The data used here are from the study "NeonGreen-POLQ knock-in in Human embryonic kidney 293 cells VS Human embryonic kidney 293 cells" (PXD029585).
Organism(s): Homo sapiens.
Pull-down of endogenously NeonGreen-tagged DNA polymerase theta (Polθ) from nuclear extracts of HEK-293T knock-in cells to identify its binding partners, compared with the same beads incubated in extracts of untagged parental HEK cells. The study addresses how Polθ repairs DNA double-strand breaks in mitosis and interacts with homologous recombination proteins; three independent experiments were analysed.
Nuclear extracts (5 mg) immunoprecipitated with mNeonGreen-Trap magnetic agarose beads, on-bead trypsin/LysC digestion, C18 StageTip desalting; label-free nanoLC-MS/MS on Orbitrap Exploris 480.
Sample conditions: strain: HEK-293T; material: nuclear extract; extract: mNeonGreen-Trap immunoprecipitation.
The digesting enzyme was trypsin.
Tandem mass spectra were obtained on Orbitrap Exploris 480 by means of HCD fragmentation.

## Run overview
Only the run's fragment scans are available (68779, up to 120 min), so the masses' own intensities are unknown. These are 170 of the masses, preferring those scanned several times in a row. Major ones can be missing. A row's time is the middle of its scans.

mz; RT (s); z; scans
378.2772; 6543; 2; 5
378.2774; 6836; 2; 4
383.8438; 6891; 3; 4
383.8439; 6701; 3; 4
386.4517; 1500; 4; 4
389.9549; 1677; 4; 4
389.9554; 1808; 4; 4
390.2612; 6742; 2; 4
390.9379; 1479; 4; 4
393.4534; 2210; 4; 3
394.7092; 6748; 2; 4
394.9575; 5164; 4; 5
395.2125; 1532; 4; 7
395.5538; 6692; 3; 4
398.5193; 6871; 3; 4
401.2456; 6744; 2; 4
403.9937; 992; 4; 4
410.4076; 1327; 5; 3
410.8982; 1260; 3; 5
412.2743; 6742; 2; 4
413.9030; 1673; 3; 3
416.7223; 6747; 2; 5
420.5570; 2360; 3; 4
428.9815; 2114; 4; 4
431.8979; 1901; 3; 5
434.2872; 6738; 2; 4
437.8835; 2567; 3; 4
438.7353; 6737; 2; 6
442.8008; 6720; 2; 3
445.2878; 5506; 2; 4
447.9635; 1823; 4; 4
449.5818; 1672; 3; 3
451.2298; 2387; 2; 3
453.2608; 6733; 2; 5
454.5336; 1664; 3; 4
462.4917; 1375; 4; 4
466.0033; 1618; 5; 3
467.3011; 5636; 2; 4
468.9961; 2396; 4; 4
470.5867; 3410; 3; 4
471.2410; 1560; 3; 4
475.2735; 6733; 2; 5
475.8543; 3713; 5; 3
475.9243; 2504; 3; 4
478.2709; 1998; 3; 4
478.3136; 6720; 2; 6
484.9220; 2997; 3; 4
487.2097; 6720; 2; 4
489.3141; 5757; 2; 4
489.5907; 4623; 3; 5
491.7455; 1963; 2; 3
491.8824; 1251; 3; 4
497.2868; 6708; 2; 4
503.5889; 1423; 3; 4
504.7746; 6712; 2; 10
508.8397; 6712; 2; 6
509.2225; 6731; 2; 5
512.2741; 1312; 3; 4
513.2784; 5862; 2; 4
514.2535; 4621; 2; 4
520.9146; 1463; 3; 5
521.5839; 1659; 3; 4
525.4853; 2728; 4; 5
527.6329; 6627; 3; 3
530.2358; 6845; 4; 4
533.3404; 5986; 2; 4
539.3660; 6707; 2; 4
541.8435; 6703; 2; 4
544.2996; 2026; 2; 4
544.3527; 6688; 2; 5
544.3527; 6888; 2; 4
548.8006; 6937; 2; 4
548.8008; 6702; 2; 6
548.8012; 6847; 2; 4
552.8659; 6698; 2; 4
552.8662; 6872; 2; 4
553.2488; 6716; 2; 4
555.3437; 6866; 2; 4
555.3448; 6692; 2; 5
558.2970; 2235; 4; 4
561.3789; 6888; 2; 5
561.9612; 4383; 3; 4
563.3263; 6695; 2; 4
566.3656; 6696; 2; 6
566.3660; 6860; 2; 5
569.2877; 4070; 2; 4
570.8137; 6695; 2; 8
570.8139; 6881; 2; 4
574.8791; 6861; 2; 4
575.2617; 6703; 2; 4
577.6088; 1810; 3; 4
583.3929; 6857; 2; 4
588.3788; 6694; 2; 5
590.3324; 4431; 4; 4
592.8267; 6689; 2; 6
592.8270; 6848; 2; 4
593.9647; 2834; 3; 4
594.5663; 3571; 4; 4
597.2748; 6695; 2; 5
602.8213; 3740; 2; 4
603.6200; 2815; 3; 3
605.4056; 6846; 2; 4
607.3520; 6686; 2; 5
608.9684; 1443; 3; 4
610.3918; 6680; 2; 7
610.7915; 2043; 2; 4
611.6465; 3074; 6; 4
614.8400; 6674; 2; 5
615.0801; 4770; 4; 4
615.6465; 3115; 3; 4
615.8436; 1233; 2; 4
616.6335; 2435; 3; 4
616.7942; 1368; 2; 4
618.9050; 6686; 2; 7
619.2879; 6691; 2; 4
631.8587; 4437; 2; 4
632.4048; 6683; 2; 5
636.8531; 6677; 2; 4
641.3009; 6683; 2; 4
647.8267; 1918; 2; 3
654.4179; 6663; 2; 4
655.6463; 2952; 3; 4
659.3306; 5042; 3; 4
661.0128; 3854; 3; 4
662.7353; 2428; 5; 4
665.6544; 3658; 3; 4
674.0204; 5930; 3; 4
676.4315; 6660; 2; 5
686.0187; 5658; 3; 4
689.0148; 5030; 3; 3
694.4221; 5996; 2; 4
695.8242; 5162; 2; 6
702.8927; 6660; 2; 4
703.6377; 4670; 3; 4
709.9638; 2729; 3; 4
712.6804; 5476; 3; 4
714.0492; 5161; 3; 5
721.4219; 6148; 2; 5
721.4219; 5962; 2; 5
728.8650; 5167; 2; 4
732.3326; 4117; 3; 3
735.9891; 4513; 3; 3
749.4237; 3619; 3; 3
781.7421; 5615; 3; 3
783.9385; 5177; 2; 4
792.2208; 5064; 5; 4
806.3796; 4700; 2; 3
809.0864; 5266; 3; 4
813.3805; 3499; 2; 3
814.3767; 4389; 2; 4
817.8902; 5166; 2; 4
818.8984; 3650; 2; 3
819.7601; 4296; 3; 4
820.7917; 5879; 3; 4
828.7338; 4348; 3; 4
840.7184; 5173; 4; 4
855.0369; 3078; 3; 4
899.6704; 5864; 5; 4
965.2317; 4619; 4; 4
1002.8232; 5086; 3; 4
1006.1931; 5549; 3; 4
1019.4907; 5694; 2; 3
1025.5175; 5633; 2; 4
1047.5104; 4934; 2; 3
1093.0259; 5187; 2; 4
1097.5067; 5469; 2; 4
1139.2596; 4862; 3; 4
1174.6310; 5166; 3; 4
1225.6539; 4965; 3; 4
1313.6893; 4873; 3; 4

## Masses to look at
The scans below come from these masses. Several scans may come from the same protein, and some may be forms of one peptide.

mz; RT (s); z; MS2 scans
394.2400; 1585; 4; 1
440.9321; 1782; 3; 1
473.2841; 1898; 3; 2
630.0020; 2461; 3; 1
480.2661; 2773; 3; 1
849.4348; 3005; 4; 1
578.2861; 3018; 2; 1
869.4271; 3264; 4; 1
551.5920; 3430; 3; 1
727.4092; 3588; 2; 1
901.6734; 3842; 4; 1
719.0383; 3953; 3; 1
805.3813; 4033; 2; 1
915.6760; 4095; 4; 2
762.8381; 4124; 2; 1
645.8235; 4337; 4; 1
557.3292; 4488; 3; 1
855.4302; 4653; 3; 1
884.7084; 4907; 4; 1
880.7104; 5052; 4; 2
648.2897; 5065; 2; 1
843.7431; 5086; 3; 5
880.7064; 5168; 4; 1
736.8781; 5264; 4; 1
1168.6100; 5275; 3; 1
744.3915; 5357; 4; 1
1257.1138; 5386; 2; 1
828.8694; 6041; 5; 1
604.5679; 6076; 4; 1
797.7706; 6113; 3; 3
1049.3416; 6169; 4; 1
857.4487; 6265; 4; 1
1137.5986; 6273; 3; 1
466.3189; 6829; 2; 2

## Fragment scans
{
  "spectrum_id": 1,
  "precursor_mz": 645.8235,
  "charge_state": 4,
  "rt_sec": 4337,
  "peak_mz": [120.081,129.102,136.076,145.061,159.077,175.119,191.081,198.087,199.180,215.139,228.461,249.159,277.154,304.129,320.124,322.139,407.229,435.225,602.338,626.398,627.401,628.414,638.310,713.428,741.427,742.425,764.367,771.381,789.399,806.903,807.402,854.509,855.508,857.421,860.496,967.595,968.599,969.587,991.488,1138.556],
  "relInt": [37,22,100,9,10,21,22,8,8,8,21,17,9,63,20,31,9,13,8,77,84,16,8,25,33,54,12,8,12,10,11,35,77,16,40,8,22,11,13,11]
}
Top hit: GSAGPM[Oxidation]RLYVGSLHFNITEDMLR - 0.90
From: RNA-binding protein 39 (RBM39, Q14498)
Peak identities: imm Y 136.076, imm F 120.081, y(1) 175.119, y(8) 991.488, y(6) 764.367, y(9) 1138.556, y(14)-H2O++ 807.402, b(2) 145.061, b(3)-H2O 198.087, y(10)++ 638.310

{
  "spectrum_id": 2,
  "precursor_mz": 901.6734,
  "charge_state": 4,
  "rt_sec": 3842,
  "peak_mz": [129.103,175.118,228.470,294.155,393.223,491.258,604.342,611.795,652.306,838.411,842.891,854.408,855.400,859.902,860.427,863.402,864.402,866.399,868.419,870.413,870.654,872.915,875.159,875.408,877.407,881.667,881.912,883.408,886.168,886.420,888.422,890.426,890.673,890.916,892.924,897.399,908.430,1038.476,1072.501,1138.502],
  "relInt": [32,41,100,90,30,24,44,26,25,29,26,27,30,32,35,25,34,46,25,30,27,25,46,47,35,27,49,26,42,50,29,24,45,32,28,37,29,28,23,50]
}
Top hit: VGHVTERTDASSASSFLDSDELERTGIDLGTTGR, carrying an aluminium ion in place of three protons (+23.958 Da) at an undetermined site - 0.40 / anything else - 0.60
From: RNA-binding protein 39 (RBM39, Q14498), if the peptide is right
Peak identities: b(3) 294.155, y(6) 604.342, y(1) 175.118, y(16)++ 860.427, a(2) 129.103, b(4) 393.223, b(29)+++ 1038.476, b(12)-H2O++ 611.795, y(5) 491.258

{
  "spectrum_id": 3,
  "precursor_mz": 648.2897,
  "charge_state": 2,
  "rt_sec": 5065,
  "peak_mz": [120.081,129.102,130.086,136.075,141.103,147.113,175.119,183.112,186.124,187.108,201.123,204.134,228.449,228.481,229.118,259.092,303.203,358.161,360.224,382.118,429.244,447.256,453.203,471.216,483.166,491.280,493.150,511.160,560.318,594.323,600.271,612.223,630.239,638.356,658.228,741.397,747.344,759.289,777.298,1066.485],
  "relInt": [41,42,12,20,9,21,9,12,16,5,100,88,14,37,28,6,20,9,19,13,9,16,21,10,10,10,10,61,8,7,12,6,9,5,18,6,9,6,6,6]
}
Top hit: DLEEFFSTVGK and an aluminium ion in place of three protons (+23.958 Da), position not fixed by the fragments - 0.90
From: RNA-binding protein 39 (RBM39, Q14498)
Peak identities: a(2) 201.123, y(2) 204.134, b(4) 511.160, y(1)-H2O 129.102, imm F 120.081, b(2) 229.118, y(1) 147.113, y(3) 303.203, b(5) 658.228, y(2)-H2O 186.124, b(3) 382.118, y(1)-NH3 130.086, b(4)-H2O 493.150, y(5) 491.280, a(4) 483.166, a(5) 630.239, y(6) 638.356, y(2)-NH3 187.108

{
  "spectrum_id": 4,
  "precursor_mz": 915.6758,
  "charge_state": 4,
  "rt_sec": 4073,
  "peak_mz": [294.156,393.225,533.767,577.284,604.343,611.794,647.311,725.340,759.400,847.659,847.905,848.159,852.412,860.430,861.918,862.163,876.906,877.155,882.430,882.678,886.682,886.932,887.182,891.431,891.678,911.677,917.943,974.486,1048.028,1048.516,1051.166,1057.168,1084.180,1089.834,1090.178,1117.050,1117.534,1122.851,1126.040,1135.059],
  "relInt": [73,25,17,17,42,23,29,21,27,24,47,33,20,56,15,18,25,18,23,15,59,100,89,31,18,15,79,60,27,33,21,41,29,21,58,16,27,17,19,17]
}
Top hit: VGHVTERTDASS[Phospho]ASSFLDSDELERTGIDLGTTGR - 0.50 / VGHVTERTDAS[Phospho]SASSFLDSDELERTGIDLGTTGR - 0.15 / VGHVTERTDASSASS[Phospho]FLDSDELERTGIDLGTTGR - 0.10 / VGHVTERTDASSAS[Phospho]SFLDSDELERTGIDLGTTGR - 0.10 / anything else - 0.15
Positional isomers that this scan does not fully resolve.
From: RNA-binding protein 39 (RBM39, Q14498), if the peptide is right
Peak identities for the leading candidate: y(17)++ 917.943, b(3) 294.156, y(18)++ 974.486, y(30)+++ isotope 1090.178, y(16)++ 860.430, y(6) 604.343, b(10)-H2O 1048.516, b(13)-H3PO4++ 647.311, y(19)++ 1048.028, y(14)++ 759.400, b(4) 393.225, b(12)-H3PO4++ 611.794, y(30)+++ 1089.834, y(21)-H2O++ 1126.040, y(21)++ 1135.059, b(11)++ 577.284, b(10)++ 533.767, y(31)+++ 1122.851

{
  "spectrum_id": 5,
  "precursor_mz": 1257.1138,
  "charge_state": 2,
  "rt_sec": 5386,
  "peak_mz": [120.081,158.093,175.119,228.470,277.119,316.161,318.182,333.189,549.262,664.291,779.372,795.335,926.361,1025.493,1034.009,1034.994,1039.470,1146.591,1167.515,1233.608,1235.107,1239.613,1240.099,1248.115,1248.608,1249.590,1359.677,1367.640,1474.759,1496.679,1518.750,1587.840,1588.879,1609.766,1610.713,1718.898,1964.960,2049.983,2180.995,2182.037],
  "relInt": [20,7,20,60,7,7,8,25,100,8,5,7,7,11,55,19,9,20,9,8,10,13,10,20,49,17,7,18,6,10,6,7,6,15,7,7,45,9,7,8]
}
Top hit: GIFEPFGRIESIQLMMDSETGR - 0.99
From: RNA-binding protein 39 (RBM39, Q14498)
Peak identities: y(5) 549.262, y(18)++ 1034.009, prec-NH3++ 1248.608, b(17) 1964.960, y(3) 333.189, y(1) 175.119, b(10) 1146.591, imm F 120.081, prec-H2O++ 1248.115, y(12) 1367.640, y(14) 1609.766, y(18)-NH3++ 1025.493, y(13) 1496.679, y(10) 1167.515, y(9) 1039.470, y(18)-NH3 2049.983, b(3) 318.182, b(11) 1233.608, y(6) 664.291, b(19) 2180.995, y(3)-NH3 316.161, y(1)-NH3 158.093, b(15) 1718.898, b(14) 1587.840, y(8) 926.361, FE internal 277.119, y(7) 795.335, b(13) 1474.759

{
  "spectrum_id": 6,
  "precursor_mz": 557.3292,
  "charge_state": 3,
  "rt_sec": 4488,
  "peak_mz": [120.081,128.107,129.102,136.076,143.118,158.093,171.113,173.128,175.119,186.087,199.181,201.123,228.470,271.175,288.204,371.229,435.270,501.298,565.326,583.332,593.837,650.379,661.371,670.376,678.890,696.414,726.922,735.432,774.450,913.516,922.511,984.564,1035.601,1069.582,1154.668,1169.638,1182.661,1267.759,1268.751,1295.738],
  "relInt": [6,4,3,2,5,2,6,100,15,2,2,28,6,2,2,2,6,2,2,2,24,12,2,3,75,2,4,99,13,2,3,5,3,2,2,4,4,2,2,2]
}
Top hit: SILGLGQARPLEFLR - 0.99
From: FLYWCH-type zinc finger-containing protein 1 (FLYWCH1, Q4VC44)
Peak identities: a(2) 173.128, y(13)++ 735.432, y(12)++ 678.890, b(2) 201.123, y(10)++ 593.837, y(1) 175.119, y(6) 774.450, y(11)++ 650.379, imm F 120.081, y(3) 435.270, LG internal 171.113, y(8)-NH3 984.564, LG-CO internal 143.118, y(13)-NH3++ 726.922, y(10)-NH3 1169.638, y(12)-NH3++ 670.376, y(9)++ 565.326, y(8)++ 501.298, y(7)-NH3 913.516, y(1)-NH3 158.093, GQ internal 186.087, y(2) 288.204, b(4) 371.229, y(2)-NH3 271.175

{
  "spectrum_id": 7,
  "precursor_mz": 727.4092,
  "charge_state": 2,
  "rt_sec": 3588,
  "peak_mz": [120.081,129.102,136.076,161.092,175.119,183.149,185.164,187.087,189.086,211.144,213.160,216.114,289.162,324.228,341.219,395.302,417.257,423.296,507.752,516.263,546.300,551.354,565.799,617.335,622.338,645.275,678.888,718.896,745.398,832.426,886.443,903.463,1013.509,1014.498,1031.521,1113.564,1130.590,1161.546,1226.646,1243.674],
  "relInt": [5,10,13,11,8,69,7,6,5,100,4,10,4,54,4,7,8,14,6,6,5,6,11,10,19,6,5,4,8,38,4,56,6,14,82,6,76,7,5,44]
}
Top hit: PIIVQASQAEKNR - 0.99
From: RNA-binding protein 39 (RBM39, Q14498) (or a close relative)
Peak identities: b(2) 211.144, y(9) 1031.521, y(10) 1130.590, a(2) 183.149, y(8) 903.463, b(3) 324.228, y(11) 1243.674, y(7) 832.426, y(11)++ 622.338, y(9)-NH3 1014.498, b(4) 423.296, y(10)++ 565.799, y(5) 617.335, y(1) 175.119, y(3) 417.257, y(6) 745.398, IV-CO internal 185.164, a(4) 395.302, y(9)++ 516.263, y(9)-NH3++ 507.752, y(10)-NH3 1113.564, y(9)-H2O 1013.509, b(5) 551.354, y(11)-NH3 1226.646, y(4) 546.300, y(12)++ 678.888, IVQ internal 341.219, IV internal 213.160, y(8)-NH3 886.443, prec-NH3++ 718.896, y(2) 289.162

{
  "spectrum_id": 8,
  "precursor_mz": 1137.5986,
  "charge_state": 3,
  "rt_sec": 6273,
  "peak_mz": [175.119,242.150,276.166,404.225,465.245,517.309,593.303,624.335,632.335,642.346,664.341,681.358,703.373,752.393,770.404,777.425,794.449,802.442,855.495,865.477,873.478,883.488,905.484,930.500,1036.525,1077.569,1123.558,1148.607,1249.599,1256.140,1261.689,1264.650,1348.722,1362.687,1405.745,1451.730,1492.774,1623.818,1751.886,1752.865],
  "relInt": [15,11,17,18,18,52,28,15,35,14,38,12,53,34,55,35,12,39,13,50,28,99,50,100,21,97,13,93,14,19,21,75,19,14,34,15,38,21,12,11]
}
Top hit: LAEGTGLQIPPAAQQALQMSGSLAFGAVADLQTR - 0.99
From: a variant or close relative of RNA-binding protein 39 (RBM39, Q14498)
Peak identities: y(9) 930.500, b(9) 883.488, y(10) 1077.569, y(11) 1148.607, y(25)++ 1264.650, b(8) 770.404, y(6) 703.373, y(4) 517.309, b(9)-H2O 865.477, y(7) 802.442, y(15) 1492.774, y(5) 632.335, y(14) 1405.745, b(8)-H2O 752.393, PPAAQQ internal 593.303, y(8) 873.478, y(12) 1261.689, y(16) 1623.818, y(13) 1348.722, y(25)-NH3++ 1256.140, y(3) 404.225, PPAAQ internal 465.245, y(2) 276.166, y(1) 175.119, b(7)-H2O 624.335, b(7) 642.346, y(22)-NH3++ 1123.558, a(9) 855.495, y(17) 1751.886, LQ internal 242.150

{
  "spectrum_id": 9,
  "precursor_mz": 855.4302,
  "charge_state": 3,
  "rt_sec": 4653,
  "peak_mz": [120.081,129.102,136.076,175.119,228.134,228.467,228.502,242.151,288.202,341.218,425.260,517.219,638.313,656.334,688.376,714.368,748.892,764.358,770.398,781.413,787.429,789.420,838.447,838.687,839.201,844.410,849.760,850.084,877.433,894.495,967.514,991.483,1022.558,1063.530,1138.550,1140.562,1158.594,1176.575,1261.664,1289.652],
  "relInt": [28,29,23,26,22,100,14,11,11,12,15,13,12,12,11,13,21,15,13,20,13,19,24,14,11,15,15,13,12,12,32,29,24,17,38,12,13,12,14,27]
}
Against scan 1, the neutral mass is about 16.00 Da lighter. The peaks in common include scan 1's y(1), y(6), y(8), y(9) and y(10)++.
Top hit: GSAGPMRLYVGSLHFNITEDMLR - 0.90
From: RNA-binding protein 39 (RBM39, Q14498)
Peak identities: y(9) 1138.550, y(8) 991.483, imm F 120.081, b(13) 1289.652, y(1) 175.119, imm Y 136.076, y(6) 764.358, b(16)++ 844.410, prec-NH3+++ 849.760, a(13) 1261.664, b(12)-H2O 1158.594, b(8) 770.398, y(10)++ 638.313, b(12) 1176.575, y(7) 877.433, y(2) 288.202

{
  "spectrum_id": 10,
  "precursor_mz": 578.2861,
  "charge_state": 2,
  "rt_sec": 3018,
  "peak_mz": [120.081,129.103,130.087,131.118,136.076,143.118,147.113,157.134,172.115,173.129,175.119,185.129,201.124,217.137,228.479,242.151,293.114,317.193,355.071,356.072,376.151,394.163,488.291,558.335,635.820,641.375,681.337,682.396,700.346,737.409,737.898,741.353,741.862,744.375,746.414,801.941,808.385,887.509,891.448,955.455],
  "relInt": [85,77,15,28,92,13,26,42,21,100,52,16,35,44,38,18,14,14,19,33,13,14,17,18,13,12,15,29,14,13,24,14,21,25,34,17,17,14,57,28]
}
Top hit: TVFCM[Oxidation]QLAAR - 0.99
From: RNA-binding protein 39 (RBM39, Q14498) (or a close relative)
Peak identities: a(2) 173.129, imm F 120.081, y(8)-CH4SO 891.448, y(1) 175.119, b(2) 201.124, y(8) 955.455, y(5) 558.335, y(7) 808.385, y(3) 317.193, y(6)-CH4SO 641.375

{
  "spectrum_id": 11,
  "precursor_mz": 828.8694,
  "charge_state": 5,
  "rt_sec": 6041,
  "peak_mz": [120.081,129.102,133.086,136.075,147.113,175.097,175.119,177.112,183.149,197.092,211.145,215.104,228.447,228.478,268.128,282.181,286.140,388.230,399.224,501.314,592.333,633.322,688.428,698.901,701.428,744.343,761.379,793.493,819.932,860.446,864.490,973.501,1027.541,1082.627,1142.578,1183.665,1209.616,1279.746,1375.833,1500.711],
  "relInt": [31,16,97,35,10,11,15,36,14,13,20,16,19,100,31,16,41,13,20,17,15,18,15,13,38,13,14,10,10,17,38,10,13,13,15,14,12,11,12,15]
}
Top hit: SKGIAYVEFVDVSSVPLAIGLTGQRVLGVPIIVQASQAEK with an M+1 precursor - 0.60 / anything else - 0.40
From: RNA-binding protein 39 (RBM39, Q14498), if the peptide is right
Peak identities: imm Y 136.075, imm F 120.081, y(6) 633.322, y(8) 860.446, PLA internal 282.181, y(1)-H2O 129.102, y(11)++ 592.333, y(7) 761.379, y(11) 1183.665, y(21)++ 1082.627, y(7)-NH3 744.343, b(11) 1209.616, y(25)++ 1279.746, y(1) 147.113

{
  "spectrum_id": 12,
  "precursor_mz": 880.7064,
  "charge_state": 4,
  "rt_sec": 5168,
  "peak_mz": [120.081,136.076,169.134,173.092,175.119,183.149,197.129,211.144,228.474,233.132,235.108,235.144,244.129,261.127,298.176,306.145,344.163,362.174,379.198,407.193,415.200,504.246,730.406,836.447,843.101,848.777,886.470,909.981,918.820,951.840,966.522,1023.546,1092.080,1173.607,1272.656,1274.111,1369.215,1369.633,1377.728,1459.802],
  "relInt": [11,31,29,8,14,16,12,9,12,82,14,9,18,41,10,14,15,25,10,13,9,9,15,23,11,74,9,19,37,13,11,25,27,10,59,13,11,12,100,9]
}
Top hit: M[Oxidation]ITAAYVPLPTYHNLFPDSMTATQLLVPSRR - 0.99
From: RNA-binding protein 39 (RBM39, Q14498)
Peak identities: y(24)++ 1377.728, a(2) 233.132, y(22)+++ 848.777, y(22)++ 1272.656, b(2) 261.127, y(24)+++ 918.820, imm Y 136.076, y(19)++ 1092.080, b(3) 362.174, y(18)++ 1023.546, y(15)++ 836.447, y(16)++ 909.981, TAA internal 244.129, PL-CO internal 183.149, y(13)++ 730.406, b(3)-H2O 344.163, AAY internal 306.145, y(1) 175.119, AY internal 235.108, y(25)+++ 951.840, TAAY internal 407.193, b(2)-CH4SO 197.129, imm F 120.081, y(24)-NH3++ 1369.215, y(17)++ 966.522, b(3)-CH4SO 298.176, y(20)++ 1173.607, b(4)-H2O 415.200, PL internal 211.144, y(13) 1459.802, y(23)+++ 886.470, b(5) 504.246, TA internal 173.092

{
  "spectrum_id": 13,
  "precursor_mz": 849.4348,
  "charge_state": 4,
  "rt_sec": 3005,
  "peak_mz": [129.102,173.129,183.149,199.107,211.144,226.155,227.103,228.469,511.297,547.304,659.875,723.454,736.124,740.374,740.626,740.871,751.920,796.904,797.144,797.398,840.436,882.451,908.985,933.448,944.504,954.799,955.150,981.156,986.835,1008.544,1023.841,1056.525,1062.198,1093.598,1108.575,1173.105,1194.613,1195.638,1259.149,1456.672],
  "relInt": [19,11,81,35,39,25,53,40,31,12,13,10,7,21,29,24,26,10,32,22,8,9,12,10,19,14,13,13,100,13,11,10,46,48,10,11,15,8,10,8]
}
Top hit: PLPEPSEQEGESVKAGQEPSPKPGTDVIPAAPR - 0.90
From: FLYWCH-type zinc finger-containing protein 1 (FLYWCH1, Q4VC44)
Peak identities: y(29)+++ 986.835, a(2) 183.149, PE internal 227.103, y(11) 1093.598, y(31)+++ 1062.198, b(2) 211.144, PE-CO internal 199.107, y(5) 511.297, y(15)++ 751.920, PK internal 226.155, y(19)++ 944.504, y(24)++ 1194.613, y(20)++ 1008.544, y(13)++ 659.875, y(18)++ 908.985, y(11)++ 547.304, y(7) 723.454, y(25)++ 1259.149, y(26)+++ 882.451

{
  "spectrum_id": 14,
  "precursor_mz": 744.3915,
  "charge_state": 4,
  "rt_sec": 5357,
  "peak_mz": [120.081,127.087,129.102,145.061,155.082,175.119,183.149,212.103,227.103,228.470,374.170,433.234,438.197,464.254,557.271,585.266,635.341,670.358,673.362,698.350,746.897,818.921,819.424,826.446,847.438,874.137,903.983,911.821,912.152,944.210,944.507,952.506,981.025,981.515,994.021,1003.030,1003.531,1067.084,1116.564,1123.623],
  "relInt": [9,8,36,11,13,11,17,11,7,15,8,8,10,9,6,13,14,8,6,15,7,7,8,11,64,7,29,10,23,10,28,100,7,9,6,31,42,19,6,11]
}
Top hit: GSPGGPEFLKTPLGGSFLVYESFLYRR - 0.90
From: FLYWCH-type zinc finger-containing protein 1 (FLYWCH1, Q4VC44)
Peak identities: y(16)++ 952.506, y(14)++ 847.438, b(20)++ isotope 1003.531, b(20)++ 1003.030, y(15)++ 903.983, y(24)+++ isotope 912.152, y(18)++ 1067.084, y(16)+++ 635.341, PG internal 155.082, PGGPEF internal 585.266, PGG internal 212.103, y(1) 175.119, b(2) 145.061, y(19)++ 1123.623, y(24)+++ 911.821, PGGPE internal 438.197, imm F 120.081, PEF internal 374.170, PG-CO internal 127.087, y(13)++ isotope 819.424, y(13)++ 818.921, PE internal 227.103, y(11)++ 746.897, b(20)-H2O++ 994.021, y(10)++ 673.362

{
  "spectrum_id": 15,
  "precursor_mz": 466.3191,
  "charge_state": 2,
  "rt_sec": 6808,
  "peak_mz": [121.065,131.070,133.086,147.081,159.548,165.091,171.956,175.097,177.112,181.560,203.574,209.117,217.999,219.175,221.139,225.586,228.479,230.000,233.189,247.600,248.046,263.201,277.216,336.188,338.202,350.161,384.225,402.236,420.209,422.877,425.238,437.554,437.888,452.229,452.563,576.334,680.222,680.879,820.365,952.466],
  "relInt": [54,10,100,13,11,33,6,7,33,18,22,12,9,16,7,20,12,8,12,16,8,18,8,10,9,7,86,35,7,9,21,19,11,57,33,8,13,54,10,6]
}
Top hit: none found

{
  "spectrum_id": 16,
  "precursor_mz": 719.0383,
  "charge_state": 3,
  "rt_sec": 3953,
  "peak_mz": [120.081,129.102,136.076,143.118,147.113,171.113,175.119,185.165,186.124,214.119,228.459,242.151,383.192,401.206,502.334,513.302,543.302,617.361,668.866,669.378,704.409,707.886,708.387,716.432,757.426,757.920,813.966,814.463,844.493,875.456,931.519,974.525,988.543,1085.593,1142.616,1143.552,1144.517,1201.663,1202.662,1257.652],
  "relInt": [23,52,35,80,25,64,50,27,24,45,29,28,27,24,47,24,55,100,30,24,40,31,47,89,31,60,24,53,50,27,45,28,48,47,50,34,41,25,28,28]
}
Top hit: AVETLQAGQDGPGSQVDTLLR - 0.99
From: FLYWCH-type zinc finger-containing protein 1 (FLYWCH1, Q4VC44)
Peak identities: y(5) 617.361, y(6) 716.432, a(2) 143.118, b(2) 171.113, y(10)++ 543.302, y(7) 844.493, y(1) 175.119, y(11) 1142.616, y(9) 988.543, y(10) 1085.593, y(4) 502.334, y(8) 931.519, y(12) 1257.652, LQ internal 242.151, b(4)-H2O 383.192, b(4) 401.206

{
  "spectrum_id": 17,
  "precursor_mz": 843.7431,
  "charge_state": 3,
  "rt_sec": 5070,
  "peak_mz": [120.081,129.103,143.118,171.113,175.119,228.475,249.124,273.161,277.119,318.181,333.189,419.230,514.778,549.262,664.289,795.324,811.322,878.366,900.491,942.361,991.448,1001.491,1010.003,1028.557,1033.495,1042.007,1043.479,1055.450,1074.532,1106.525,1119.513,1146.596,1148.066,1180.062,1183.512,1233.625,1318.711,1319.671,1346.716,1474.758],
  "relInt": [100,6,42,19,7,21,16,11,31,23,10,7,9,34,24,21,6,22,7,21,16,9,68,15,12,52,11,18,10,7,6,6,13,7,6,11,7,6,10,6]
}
Relative to scan 5, the neutral mass is about 15.99 Da heavier. The peaks in common include scan 5's b(10), b(11), b(13), y(1), y(3), y(5), y(6) and y(7). Shifted by that mass, divided by the ion's charge: scan 5's y(8) to 942.361, y(9) to 1055.450, y(10) to 1183.512, y(18)++ to 1042.007.
Top hit: GIFEPFGRIESIQLM[Oxidation]MDSETGR - 0.50 / GIFEPFGRIESIQLMM[Oxidation]DSETGR - 0.45
Positional isomers that this scan does not fully resolve.
From: RNA-binding protein 39 (RBM39, Q14498)
Peak identities for the leading candidate: imm F 120.081, y(18)-CH4SO++ 1010.003, y(18)++ 1042.007, a(2) 143.118, y(5) 549.262, FE internal 277.119, y(6) 664.289, b(3) 318.181, y(8)-CH4SO 878.366, y(8) 942.361, y(7) 795.324, b(2) 171.113, y(9) 1055.450, y(9)-CH4SO 991.448, FE-CO internal 249.124, y(18)-NH3++ 1033.495, b(11) 1233.625, y(3) 333.189, b(12) 1346.716, y(19)++ 1106.525, y(1) 175.119, a(12) 1318.711, y(20)++ 1180.062, y(10) 1183.512, y(10)-CH4SO 1119.513, b(13) 1474.758, b(10) 1146.596

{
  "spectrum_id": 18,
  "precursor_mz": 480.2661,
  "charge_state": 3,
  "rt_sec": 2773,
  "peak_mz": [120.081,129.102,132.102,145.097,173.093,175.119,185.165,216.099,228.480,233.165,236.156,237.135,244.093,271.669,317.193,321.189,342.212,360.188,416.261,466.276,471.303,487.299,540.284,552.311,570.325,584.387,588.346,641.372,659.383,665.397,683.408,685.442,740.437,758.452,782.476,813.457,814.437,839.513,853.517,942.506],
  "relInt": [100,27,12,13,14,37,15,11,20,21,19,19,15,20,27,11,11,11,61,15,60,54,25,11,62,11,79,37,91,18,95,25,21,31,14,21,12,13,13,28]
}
Top hit: FLVHESFLYRK - 0.90
From: FLYWCH-type zinc finger-containing protein 1 (FLYWCH1, Q4VC44)
Peak identities: imm F 120.081, y(7) 942.506, y(1)-H2O 129.102, y(8)++ 540.284, a(2) 233.165, y(6) 813.457, y(3) 466.276, b(3)-H2O 342.212
Likely interfering peptide: SGKSPILVATAVAAR/3 at m/z 480.96, with y(1) 175.119, y(3) 317.193, b(4) 360.188, y(4) 416.261, y(5) 487.299, b(6) 570.325, y(6) 588.346, y(7) 659.383, b(7) 683.408, y(8) 758.452, b(8) 782.476, b(9) 853.517

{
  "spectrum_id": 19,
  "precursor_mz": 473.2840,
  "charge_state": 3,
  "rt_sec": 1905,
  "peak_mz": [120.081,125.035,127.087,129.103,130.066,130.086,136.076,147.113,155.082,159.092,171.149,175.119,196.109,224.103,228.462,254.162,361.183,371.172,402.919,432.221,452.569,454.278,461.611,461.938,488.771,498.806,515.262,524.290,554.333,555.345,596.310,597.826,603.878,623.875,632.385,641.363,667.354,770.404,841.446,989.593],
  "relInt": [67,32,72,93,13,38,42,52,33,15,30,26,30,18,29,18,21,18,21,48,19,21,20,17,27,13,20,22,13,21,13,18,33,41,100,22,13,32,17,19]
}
Top hit: GPGPLTLTRPRPR - 0.90
From: FLYWCH-type zinc finger-containing protein 1 (FLYWCH1, Q4VC44)
Peak identities: y(11)++ 632.385, a(2) 127.087, y(11)-NH3++ 623.875, b(2) 155.082, y(10)++ 603.878, y(1) 175.119, y(10)+++ 402.919, y(12)+++ 454.278, y(9)++ 555.345, y(2)-H2O 254.162, y(8)++ 498.806
Likely interfering peptide: IRELEEAM[Oxidation]AGER/3 at m/z 473.90, with y(3) 361.183, y(4) 432.221, b(5) 641.363, b(6) 770.404, b(7) 841.446

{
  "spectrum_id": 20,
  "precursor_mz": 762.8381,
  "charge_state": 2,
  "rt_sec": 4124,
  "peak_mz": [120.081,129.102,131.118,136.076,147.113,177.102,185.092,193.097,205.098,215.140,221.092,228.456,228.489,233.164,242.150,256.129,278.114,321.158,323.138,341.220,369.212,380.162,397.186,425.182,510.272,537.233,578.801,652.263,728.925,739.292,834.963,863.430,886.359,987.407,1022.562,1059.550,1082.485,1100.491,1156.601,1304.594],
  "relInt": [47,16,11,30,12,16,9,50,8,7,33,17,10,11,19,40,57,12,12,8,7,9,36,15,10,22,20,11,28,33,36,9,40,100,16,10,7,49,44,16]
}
Top hit: GYGFITFSDSECAK - 0.99
From: RNA-binding protein 39 (RBM39, Q14498)
Peak identities: y(9) 987.407, b(3) 278.114, a(2) 193.097, y(10) 1100.491, imm F 120.081, y(8) 886.359, a(4) 397.186, y(7) 739.292, b(2) 221.092, imm Y 136.076, y(5) 537.233, y(1)-H2O 129.102, GF-CO internal 177.102, b(4) 425.182, y(1) 147.113, y(3) 321.158, y(6) 652.263, GF internal 205.098, IT internal 215.140, y(10)-H2O 1082.485
Likely interfering peptide: SPALPPVWDVSASAK/2 at m/z 762.91, with b(2) 185.092, b(3) 256.129, b(4) 369.212, y(8) 863.430, y(10) 1059.550, y(11) 1156.601

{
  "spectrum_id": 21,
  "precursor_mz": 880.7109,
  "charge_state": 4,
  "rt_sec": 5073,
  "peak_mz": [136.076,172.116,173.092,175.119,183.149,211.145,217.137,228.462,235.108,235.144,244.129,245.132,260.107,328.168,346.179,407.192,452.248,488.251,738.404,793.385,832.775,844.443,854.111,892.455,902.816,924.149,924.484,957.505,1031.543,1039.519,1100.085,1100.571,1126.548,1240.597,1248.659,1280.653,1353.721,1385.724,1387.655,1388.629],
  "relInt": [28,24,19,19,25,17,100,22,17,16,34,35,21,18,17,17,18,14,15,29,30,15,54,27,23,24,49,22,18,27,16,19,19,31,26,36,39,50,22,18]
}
Top hit: MITAAYVPLPTYHNLFPDSM[Oxidation]TATQLLVPSRR - 0.90
From: RNA-binding protein 39 (RBM39, Q14498)
Peak identities: a(2) 217.137, y(22)+++ 854.111, y(24)++ 1385.724, y(24)+++ isotope 924.484, y(24)-CH4SO++ 1353.721, y(22)++ 1280.653, b(2) 245.132, TAA internal 244.129, imm Y 136.076, y(22)-CH4SO++ 1248.659, PL-CO internal 183.149, y(24)+++ 924.149, TA internal 173.092, y(1) 175.119, y(18)++ 1031.543, b(3)-H2O 328.168, TAAY internal 407.192, PL internal 211.145, AY internal 235.108, b(3) 346.179, y(15)++ 844.443, y(13)++ 738.404, b(5) 488.251

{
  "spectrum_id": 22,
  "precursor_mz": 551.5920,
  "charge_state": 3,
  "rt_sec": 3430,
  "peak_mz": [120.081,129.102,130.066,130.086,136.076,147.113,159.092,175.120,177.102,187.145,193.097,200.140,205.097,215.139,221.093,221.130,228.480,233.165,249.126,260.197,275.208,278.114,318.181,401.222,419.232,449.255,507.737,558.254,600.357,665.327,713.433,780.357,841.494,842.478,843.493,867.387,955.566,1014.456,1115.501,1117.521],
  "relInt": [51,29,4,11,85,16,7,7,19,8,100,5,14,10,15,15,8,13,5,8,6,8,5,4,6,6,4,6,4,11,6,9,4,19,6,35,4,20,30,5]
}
Against scan 20, the neutral mass is about 128.09 Da heavier. Shared peaks include scan 20's b(2), b(3) and y(1). Moved by the same mass: that scan's y(3) to 449.255 (y(4) here), y(5) to 665.327 (y(6) here), y(6) to 780.357 (y(7) here), y(7) to 867.387 (y(8) here), y(8) to 1014.456 (y(9) here).
Top hit: GYGFITFSDSECAKK - 0.99
From: RNA-binding protein 39 (RBM39, Q14498)
Peak identities: a(2) 193.097, imm Y 136.076, imm F 120.081, y(8) 867.387, y(10) 1115.501, y(1)-H2O 129.102, y(9) 1014.456, GF-CO internal 177.102, y(1) 147.113, b(2) 221.093, TF-CO internal 221.130, GF internal 205.097, y(1)-NH3 130.086, y(6) 665.327, IT internal 215.139, y(7) 780.357, b(3) 278.114, IT-CO internal 187.145, y(4) 449.255, y(10)++ 558.254, y(2) 275.208, GFIT internal 419.232, GFI internal 318.181, TF internal 249.126, AK internal 200.140, y(9)++ 507.737

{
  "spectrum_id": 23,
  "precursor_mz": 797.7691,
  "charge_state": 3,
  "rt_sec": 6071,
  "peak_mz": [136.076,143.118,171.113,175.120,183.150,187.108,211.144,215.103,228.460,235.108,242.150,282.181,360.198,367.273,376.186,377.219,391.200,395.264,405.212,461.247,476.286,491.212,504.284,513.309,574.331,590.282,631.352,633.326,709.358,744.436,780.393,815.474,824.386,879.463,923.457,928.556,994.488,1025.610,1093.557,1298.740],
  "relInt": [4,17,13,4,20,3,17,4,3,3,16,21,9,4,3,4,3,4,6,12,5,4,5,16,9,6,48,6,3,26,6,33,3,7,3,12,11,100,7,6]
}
Top hit: GIAYVEFVDVSSVPLAIGLTGQR - 0.99
From: RNA-binding protein 39 (RBM39, Q14498)
Peak identities: y(10) 1025.610, y(6) 631.352, y(8) 815.474, y(7) 744.436, PLA internal 282.181, PL-CO internal 183.150, a(2) 143.118, PL internal 211.144, y(10)++ 513.309, b(3) 242.150, b(2) 171.113, y(4) 461.247, y(9) 928.556, b(9) 994.488, y(3) 360.198, y(5) 574.331, b(8) 879.463, b(10) 1093.557, b(4) 405.212, b(7) 780.393, y(13) 1298.740, b(6) 633.326, a(5) 476.286, b(5) 504.284, y(1) 175.120, imm Y 136.076, VD internal 215.103, a(4) 377.219, PLAI internal 395.264, EFVD internal 491.212, AY internal 235.108, VEF internal 376.186, VS internal 187.108

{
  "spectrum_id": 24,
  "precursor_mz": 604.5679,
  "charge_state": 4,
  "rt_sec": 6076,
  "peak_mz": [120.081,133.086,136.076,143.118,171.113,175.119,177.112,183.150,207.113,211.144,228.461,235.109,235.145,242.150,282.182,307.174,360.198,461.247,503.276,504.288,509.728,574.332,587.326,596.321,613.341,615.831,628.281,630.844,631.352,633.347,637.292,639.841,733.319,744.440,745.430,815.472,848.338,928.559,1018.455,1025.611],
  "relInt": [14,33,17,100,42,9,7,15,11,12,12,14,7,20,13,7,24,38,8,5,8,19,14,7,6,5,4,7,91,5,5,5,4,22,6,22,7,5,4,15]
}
Relative to scan 23, the neutral mass is about 23.96 Da heavier. Shared peaks include that scan's y(3), y(4), y(5), y(6), y(7), y(8), y(9) and y(10). Moved by the same mass: that scan's b(9) to 1018.455.
Top hit: GIAYVEFVDVSSVPLAIGLTGQR with an aluminium ion in place of three protons (+23.958 Da) (unlocalised) - 0.90
From: RNA-binding protein 39 (RBM39, Q14498)
Peak identities: a(2) 143.118, y(6) 631.352, b(2) 171.113, y(4) 461.247, y(3) 360.198, y(7) 744.440, y(8) 815.472, b(3) 242.150, y(5) 574.332, imm Y 136.076, PL-CO internal 183.150, y(10) 1025.611, AY internal 235.109, imm F 120.081, PLA internal 282.182, PL internal 211.144, AY-CO internal 207.113, y(1) 175.119, y(6)-H2O++ 307.174, y(6)-H2O 613.341, y(9) 928.559, b(5) 504.288, b(9) 1018.455

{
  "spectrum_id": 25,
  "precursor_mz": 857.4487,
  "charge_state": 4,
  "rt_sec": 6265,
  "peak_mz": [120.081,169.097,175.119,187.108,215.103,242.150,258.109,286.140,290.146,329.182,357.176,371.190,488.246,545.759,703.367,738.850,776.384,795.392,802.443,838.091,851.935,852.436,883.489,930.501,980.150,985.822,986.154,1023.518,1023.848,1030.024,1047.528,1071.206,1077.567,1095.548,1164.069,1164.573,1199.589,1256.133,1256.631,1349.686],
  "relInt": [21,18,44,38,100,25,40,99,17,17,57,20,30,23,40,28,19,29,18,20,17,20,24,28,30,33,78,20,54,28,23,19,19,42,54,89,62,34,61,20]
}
Relative to scan 8, this peptide measures about 15.99 Da heavier. Recurring here: that scan's b(9), y(1), y(6), y(7), y(9) and y(10).
Top hit: LAEGTGLQIPPAAQQALQM[Oxidation]SGSLAFGAVADLQTR - 0.60 / anything else - 0.40
From: a variant or close relative of RNA-binding protein 39 (RBM39, Q14498), if the peptide is right
Peak identities: y(1) 175.119, y(21)-H2O++ 1095.548, y(6) 703.367, y(9) 930.501, b(9) 883.489, imm F 120.081, b(4) 371.190, y(10) 1077.567, y(7) 802.443

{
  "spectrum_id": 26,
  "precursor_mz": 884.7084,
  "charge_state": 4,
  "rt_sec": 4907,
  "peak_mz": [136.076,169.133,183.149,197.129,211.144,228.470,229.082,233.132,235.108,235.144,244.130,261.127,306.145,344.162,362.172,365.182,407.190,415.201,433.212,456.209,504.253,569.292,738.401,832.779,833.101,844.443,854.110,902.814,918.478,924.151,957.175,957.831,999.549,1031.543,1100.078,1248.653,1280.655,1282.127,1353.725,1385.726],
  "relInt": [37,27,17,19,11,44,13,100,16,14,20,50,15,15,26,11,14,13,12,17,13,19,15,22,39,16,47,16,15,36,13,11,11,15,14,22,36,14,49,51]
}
Relative to scan 21, the neutral mass is about 15.99 Da heavier. The peaks in common include that scan's y(13)++, y(15)++, y(18)++, y(22)++, y(22)+++, y(24)++ and y(24)+++. Shifted by that mass: that scan's b(2) to 261.127, b(3) to 362.172, b(5) to 504.253.
Top hit: M[Oxidation]ITAAYVPLPTYHNLFPDSM[Oxidation]TATQLLVPSRR - 0.90
From: RNA-binding protein 39 (RBM39, Q14498)
Peak identities: a(2) 233.132, y(24)++ 1385.726, b(2) 261.127, y(24)-CH4SO++ 1353.725, y(22)+++ 854.110, imm Y 136.076, y(24)+++ 924.151, y(22)++ 1280.655, b(3) 362.172, y(22)-CH4SO++ 1248.653, TAA internal 244.130, b(2)-CH4SO 197.129, PL-CO internal 183.149, AY internal 235.108, y(15)++ 844.443, y(18)++ 1031.543, AAY internal 306.145, y(13)++ 738.401, b(3)-H2O 344.162, y(19)++ 1100.078, b(4)-H2O 415.201, y(25)+++ 957.175, b(5) 504.253, b(4) 433.212, PL internal 211.144, y(18)-CH4SO++ 999.549

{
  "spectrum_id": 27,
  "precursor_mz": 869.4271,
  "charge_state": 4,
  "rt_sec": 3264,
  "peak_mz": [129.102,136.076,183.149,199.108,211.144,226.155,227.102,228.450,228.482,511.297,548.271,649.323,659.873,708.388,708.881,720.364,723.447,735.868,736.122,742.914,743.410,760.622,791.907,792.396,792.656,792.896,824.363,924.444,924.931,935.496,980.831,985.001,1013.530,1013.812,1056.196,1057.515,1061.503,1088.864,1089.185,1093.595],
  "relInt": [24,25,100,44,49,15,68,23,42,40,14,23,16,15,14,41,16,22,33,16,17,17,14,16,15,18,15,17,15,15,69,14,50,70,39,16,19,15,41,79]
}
Relative to scan 13, the neutral mass is about 79.97 Da heavier. Shared peaks include scan 13's b(2), y(5), y(7), y(11) and y(13)++. Moved by the same mass, divided by the ion's charge: scan 13's y(15)++ to 791.907, y(31)+++ to 1088.864.
Top hit: PLPEPSEQEGESVKAGQEPS[Phospho]PKPGTDVIPAAPR - 0.55 / anything else - 0.45
From: FLYWCH-type zinc finger-containing protein 1 (FLYWCH1, Q4VC44), if the peptide is right
Peak identities: a(2) 183.149, y(11) 1093.595, b(2) 211.144, y(5) 511.297, y(15)-H3PO4++ isotope 743.410, y(13)++ 659.873, y(7) 723.447, y(15)-H3PO4++ 742.914, y(31)+++ 1088.864, y(19)-H3PO4++ 935.496, y(15)++ 791.907

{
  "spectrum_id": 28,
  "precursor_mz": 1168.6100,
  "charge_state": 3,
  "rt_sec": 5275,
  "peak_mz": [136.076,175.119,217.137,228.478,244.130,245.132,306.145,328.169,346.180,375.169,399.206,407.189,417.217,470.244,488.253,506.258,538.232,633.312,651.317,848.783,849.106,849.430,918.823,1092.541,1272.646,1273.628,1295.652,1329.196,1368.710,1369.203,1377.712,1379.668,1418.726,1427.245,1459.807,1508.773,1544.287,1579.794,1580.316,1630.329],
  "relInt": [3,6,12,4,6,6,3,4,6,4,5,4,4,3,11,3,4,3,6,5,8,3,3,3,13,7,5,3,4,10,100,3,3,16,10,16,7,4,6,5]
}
Compared with scan 12, the neutral mass is about 15.99 Da lighter. Shared peaks include scan 12's y(1), y(13), y(22)++ and y(24)++. Shifted by that mass: scan 12's b(2) to 245.132, b(3) to 346.180, b(5) to 488.253.
Top hit: MITAAYVPLPTYHNLFPDSMTATQLLVPSRR - 0.90
From: RNA-binding protein 39 (RBM39, Q14498)
Peak identities: y(24)++ 1377.712, y(26)++ 1508.773, y(25)++ 1427.245, y(22)++ 1272.646, a(2) 217.137, b(5) 488.253, y(24)-NH3++ 1369.203, y(13) 1459.807, y(27)++ 1544.287, b(6) 651.317, b(2) 245.132, b(3) 346.180, TAA internal 244.130, y(1) 175.119, b(4)-H2O 399.206, y(29)++ 1630.329, b(3)-H2O 328.169, TAAY internal 407.189, y(24)-H2O++ 1368.710, b(4) 417.217, b(6)-H2O 633.312, AAY internal 306.145, b(5)-H2O 470.244, y(23)++ 1329.196, imm Y 136.076, y(25)-NH3++ 1418.726

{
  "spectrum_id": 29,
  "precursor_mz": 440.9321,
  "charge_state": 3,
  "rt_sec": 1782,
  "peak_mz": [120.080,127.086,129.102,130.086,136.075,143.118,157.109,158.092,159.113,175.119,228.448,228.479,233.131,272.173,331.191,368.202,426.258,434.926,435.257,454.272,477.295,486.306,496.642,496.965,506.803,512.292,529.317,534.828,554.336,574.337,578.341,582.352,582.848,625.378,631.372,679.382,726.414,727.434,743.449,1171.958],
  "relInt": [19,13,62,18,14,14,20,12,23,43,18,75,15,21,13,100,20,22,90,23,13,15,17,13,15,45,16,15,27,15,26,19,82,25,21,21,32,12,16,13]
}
Top hit: RGPGPLTLTRPR - 0.99
From: FLYWCH-type zinc finger-containing protein 1 (FLYWCH1, Q4VC44)
Peak identities: b(4) 368.202, prec-NH3+++ 435.257, y(11)++ 582.848, y(4)-NH3 512.292, y(1) 175.119, y(6)-NH3 726.414, y(10)++ 554.336, b(6) 578.341, y(5)-NH3 625.378, prec-H2O+++ 434.926, y(2) 272.173, b(7) 679.382, y(1)-H2O 157.109, y(4) 529.317, y(6) 743.449, y(11)-NH3++ 574.337, b(5)++ 233.131, y(8)++ 477.295, b(7)-H2O++ 331.191, y(1)-NH3 158.092

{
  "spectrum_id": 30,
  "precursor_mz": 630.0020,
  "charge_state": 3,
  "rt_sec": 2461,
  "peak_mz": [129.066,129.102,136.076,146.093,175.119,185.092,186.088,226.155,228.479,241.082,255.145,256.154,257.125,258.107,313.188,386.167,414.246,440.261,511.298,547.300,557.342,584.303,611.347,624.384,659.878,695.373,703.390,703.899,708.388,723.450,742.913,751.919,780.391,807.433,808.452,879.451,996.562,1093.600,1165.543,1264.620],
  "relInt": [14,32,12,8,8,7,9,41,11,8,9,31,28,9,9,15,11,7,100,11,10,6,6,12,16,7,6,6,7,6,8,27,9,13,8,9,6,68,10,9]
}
Compared with scan 13, the neutral mass is about 1506.73 Da lighter. Shared peaks include scan 13's y(5), y(7), y(11), y(11)++, y(13)++ and y(15)++.
Top hit: AGQEPSPKPGTDVIPAAPR - 0.99
From: FLYWCH-type zinc finger-containing protein 1 (FLYWCH1, Q4VC44)
Peak identities: y(5) 511.298, y(11) 1093.600, PK internal 226.155, y(5)++ 256.154, b(3) 257.125, y(15)++ 751.919, y(13)++ 659.878, b(4) 386.167, b(2) 129.066, y(16)-H2O++ 807.433, y(6) 624.384, y(11)++ 547.300, y(4) 414.246, b(12) 1165.543, QE internal 258.107, SPK internal 313.188, b(13) 1264.620, GQ internal 186.088, y(2)-NH3 255.145, y(15)-H2O++ 742.913, y(1) 175.119, PS internal 185.092, y(12)++ 611.347, y(14)++ 703.390, y(7) 723.450

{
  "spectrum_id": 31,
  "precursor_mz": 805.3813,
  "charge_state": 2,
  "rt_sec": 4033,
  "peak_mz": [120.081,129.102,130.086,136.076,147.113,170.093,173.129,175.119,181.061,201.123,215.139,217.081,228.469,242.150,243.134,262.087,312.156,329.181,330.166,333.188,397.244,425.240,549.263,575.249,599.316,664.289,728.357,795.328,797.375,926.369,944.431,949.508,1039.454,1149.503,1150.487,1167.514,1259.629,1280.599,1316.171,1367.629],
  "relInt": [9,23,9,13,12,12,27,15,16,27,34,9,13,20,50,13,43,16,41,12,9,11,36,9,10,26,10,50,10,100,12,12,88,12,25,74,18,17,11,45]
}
Compared with scan 5, this peptide measures about 903.46 Da lighter. The peaks in common include that scan's y(3), y(5), y(6), y(7), y(8), y(9), y(10) and y(12). Moved by the same mass: that scan's b(10) to 243.134 (b(2) here).
Top hit: IESIQLMMDSETGR - 0.99
From: RNA-binding protein 39 (RBM39, Q14498)
Peak identities: y(8) 926.369, y(9) 1039.454, y(10) 1167.514, b(2) 243.134, y(7) 795.328, y(12) 1367.629, b(3)-H2O 312.156, b(3) 330.166, y(5) 549.263, a(2) 215.139, SI-CO internal 173.129, SI internal 201.123, y(6) 664.289, y(10)-NH3 1150.487, IQ internal 242.150, y(11) 1280.599, SIQ internal 329.181, y(1) 175.119, y(10)-H2O 1149.503, y(3) 333.188, b(4)-H2O 425.240, ES internal 217.081, y(10)-H2O++ 575.249
Likely interfering peptide: RVDVEESEASSSVSISHSASATGNVCIEEIDVDGKFIR/5 at m/z 805.39, with b(5) 599.316, b(6) 728.357, b(8) 944.431, y(8) 949.508

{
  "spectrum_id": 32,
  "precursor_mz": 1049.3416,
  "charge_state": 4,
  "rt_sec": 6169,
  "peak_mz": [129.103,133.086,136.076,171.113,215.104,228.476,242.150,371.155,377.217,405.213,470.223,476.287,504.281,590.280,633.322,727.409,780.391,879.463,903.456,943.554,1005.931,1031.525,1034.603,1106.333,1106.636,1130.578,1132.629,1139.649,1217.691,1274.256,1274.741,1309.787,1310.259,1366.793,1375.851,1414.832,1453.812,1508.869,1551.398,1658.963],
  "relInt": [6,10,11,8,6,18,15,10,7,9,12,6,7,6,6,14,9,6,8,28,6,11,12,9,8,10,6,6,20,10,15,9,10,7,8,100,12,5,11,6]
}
Relative to scan 23, the neutral mass is about 1803.05 Da heavier. Shared peaks include that scan's b(2), b(3), b(4), b(5), b(6), b(7) and b(8). Shifted by that mass, divided by the ion's charge: that scan's y(10)++ to 1414.832 (y(27)++ here).
Top hit: GIAYVEFVDVSSVPLAIGLTGQRVLGVPIIVQASQAEKNR - 0.90
From: RNA-binding protein 39 (RBM39, Q14498)
Peak identities: y(27)++ 1414.832, y(27)+++ 943.554, y(23)++ 1217.691, b(3) 242.150, y(13)++ 727.409, y(30)+++ 1034.603, y(13) 1453.812, y(30)++ 1551.398, y(9) 1031.525, imm Y 136.076, y(24)++ 1274.256, y(10) 1130.578, b(4) 405.213, b(7) 780.391, y(8) 903.456, b(2) 171.113, b(5) 504.281, a(4) 377.217, b(6) 633.322, b(8) 879.463, a(5) 476.287, VD internal 215.104, y(21)++ 1132.629

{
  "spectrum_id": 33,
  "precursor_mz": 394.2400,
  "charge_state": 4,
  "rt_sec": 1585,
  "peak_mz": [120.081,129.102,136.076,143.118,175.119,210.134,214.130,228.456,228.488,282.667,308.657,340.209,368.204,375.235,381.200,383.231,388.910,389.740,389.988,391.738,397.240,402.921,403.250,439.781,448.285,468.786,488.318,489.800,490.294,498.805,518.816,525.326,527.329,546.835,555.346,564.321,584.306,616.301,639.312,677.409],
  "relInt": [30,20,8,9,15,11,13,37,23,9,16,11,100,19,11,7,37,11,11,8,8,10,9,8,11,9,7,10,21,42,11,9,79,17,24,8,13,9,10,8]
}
Against scan 19, this peptide measures about 156.10 Da heavier. The peaks in common include that scan's y(1), y(8)++, y(9)++ and y(10)+++.
Top hit: RGPGPLTLTRPRPR - 0.99
From: FLYWCH-type zinc finger-containing protein 1 (FLYWCH1, Q4VC44)
Peak identities: b(4) 368.204, y(8)++ 498.805, y(9)++ 555.346, y(8)-NH3++ 490.294, y(9)-NH3++ 546.835, y(1) 175.119, b(2) 214.130, prec-H2O++++ 389.740, prec-NH3++++ 389.988, y(7)++ 448.285, a(4) 340.209, y(10)+++ 402.921, y(8)-H2O++ 489.800, y(4) 525.326, y(6)++ 391.738, y(6)-NH3++ 383.231

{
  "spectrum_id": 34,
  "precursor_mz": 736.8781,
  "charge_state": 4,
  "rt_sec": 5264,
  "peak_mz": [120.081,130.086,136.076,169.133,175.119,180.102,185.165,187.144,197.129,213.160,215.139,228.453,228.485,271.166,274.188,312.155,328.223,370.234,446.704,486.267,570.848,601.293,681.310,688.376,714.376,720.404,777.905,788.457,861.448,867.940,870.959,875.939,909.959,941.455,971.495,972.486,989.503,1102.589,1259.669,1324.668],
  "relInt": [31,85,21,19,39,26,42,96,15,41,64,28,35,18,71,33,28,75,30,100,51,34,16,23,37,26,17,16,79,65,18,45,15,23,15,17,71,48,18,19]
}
Top hit: [Gln->pyro-Glu]-QREHFPNLAQWDSPDPLRPLEFLR - 0.90
From: FLYWCH-type zinc finger-containing protein 1 (FLYWCH1, Q4VC44)
Peak identities: y(9)++ 570.848, y(1) 175.119, imm F 120.081, b(7)++ 446.704, y(12)++ 720.404, y(14)++ 870.959, b(5) 681.310

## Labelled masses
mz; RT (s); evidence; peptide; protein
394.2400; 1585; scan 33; RGPGPLTLTRPRPR; FLYWCH1
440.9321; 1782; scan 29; RGPGPLTLTRPR; FLYWCH1
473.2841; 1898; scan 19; GPGPLTLTRPRPR; FLYWCH1
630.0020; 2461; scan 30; AGQEPSPKPGTDVIPAAPR; FLYWCH1
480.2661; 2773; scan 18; FLVHESFLYRK; FLYWCH1
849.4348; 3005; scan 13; PLPEPSEQEGESVKAGQEPSPKPGTDVIPAAPR; FLYWCH1
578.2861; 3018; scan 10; TVFCM[Oxidation]QLAAR; RBM39 (or a close relative)
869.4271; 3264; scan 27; PLPEPSEQEGESVKAGQEPS[Phospho]PKPGTDVIPAAPR (uncertain); FLYWCH1, if the peptide is right
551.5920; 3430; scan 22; GYGFITFSDSECAKK; RBM39
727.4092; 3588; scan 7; PIIVQASQAEKNR; RBM39 (or a close relative)
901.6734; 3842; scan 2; VGHVTERTDASSASSFLDSDELERTGIDLGTTGR, carrying an aluminium ion in place of three protons (+23.958 Da) at an undetermined site (only a guess); RBM39, if the peptide is right
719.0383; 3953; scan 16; AVETLQAGQDGPGSQVDTLLR; FLYWCH1
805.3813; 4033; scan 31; IESIQLMMDSETGR; RBM39
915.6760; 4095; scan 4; VGHVTERTDASS[Phospho]ASSFLDSDELERTGIDLGTTGR (only a guess); RBM39, if the peptide is right
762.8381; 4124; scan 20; GYGFITFSDSECAK; RBM39
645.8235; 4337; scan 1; GSAGPM[Oxidation]RLYVGSLHFNITEDMLR; RBM39
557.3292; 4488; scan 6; SILGLGQARPLEFLR; FLYWCH1
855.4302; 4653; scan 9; GSAGPMRLYVGSLHFNITEDMLR; RBM39
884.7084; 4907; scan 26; M[Oxidation]ITAAYVPLPTYHNLFPDSM[Oxidation]TATQLLVPSRR; RBM39
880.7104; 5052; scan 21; MITAAYVPLPTYHNLFPDSM[Oxidation]TATQLLVPSRR; RBM39
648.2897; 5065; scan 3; DLEEFFSTVGK with an aluminium ion in place of three protons (+23.958 Da); the site is not settled; RBM39
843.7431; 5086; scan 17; GIFEPFGRIESIQLM[Oxidation]MDSETGR (site uncertain); RBM39
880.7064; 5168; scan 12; M[Oxidation]ITAAYVPLPTYHNLFPDSMTATQLLVPSRR; RBM39
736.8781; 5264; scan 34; [Gln->pyro-Glu]-QREHFPNLAQWDSPDPLRPLEFLR; FLYWCH1
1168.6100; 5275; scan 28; MITAAYVPLPTYHNLFPDSMTATQLLVPSRR; RBM39
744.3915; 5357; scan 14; GSPGGPEFLKTPLGGSFLVYESFLYRR; FLYWCH1
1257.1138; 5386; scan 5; GIFEPFGRIESIQLMMDSETGR; RBM39
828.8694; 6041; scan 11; SKGIAYVEFVDVSSVPLAIGLTGQRVLGVPIIVQASQAEK with an M+1 precursor (uncertain); RBM39, if the peptide is right
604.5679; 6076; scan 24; GIAYVEFVDVSSVPLAIGLTGQR plus an aluminium ion in place of three protons (+23.958 Da), site not determined; RBM39
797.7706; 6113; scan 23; GIAYVEFVDVSSVPLAIGLTGQR; RBM39
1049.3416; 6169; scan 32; GIAYVEFVDVSSVPLAIGLTGQRVLGVPIIVQASQAEKNR; RBM39
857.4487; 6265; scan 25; LAEGTGLQIPPAAQQALQM[Oxidation]SGSLAFGAVADLQTR (uncertain); a variant or close relative of RBM39, if the peptide is right
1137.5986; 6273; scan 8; LAEGTGLQIPPAAQQALQMSGSLAFGAVADLQTR; a variant or close relative of RBM39
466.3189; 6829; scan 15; no label; -

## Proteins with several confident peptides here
- Scans 1, 3, 5, 7, 8, 9, 10, 12, 17, 20, 21, 22, 23, 24, 26, 28, 31 and 32: 12 peptides of RNA-binding protein 39 (RBM39, Q14498) or of its close relatives. Scans 2, 4, 11 and 25 may belong here too.
- Scans 6, 13, 14, 16, 18, 19, 29, 30, 33 and 34: 10 peptides of FLYWCH-type zinc finger-containing protein 1 (FLYWCH1, Q4VC44). These scans cover residues 2-34, 261-275, 347-367, 376-389, 502-528, 579-602 and 609-619 of its 716 residues. Scan 27 may belong here too.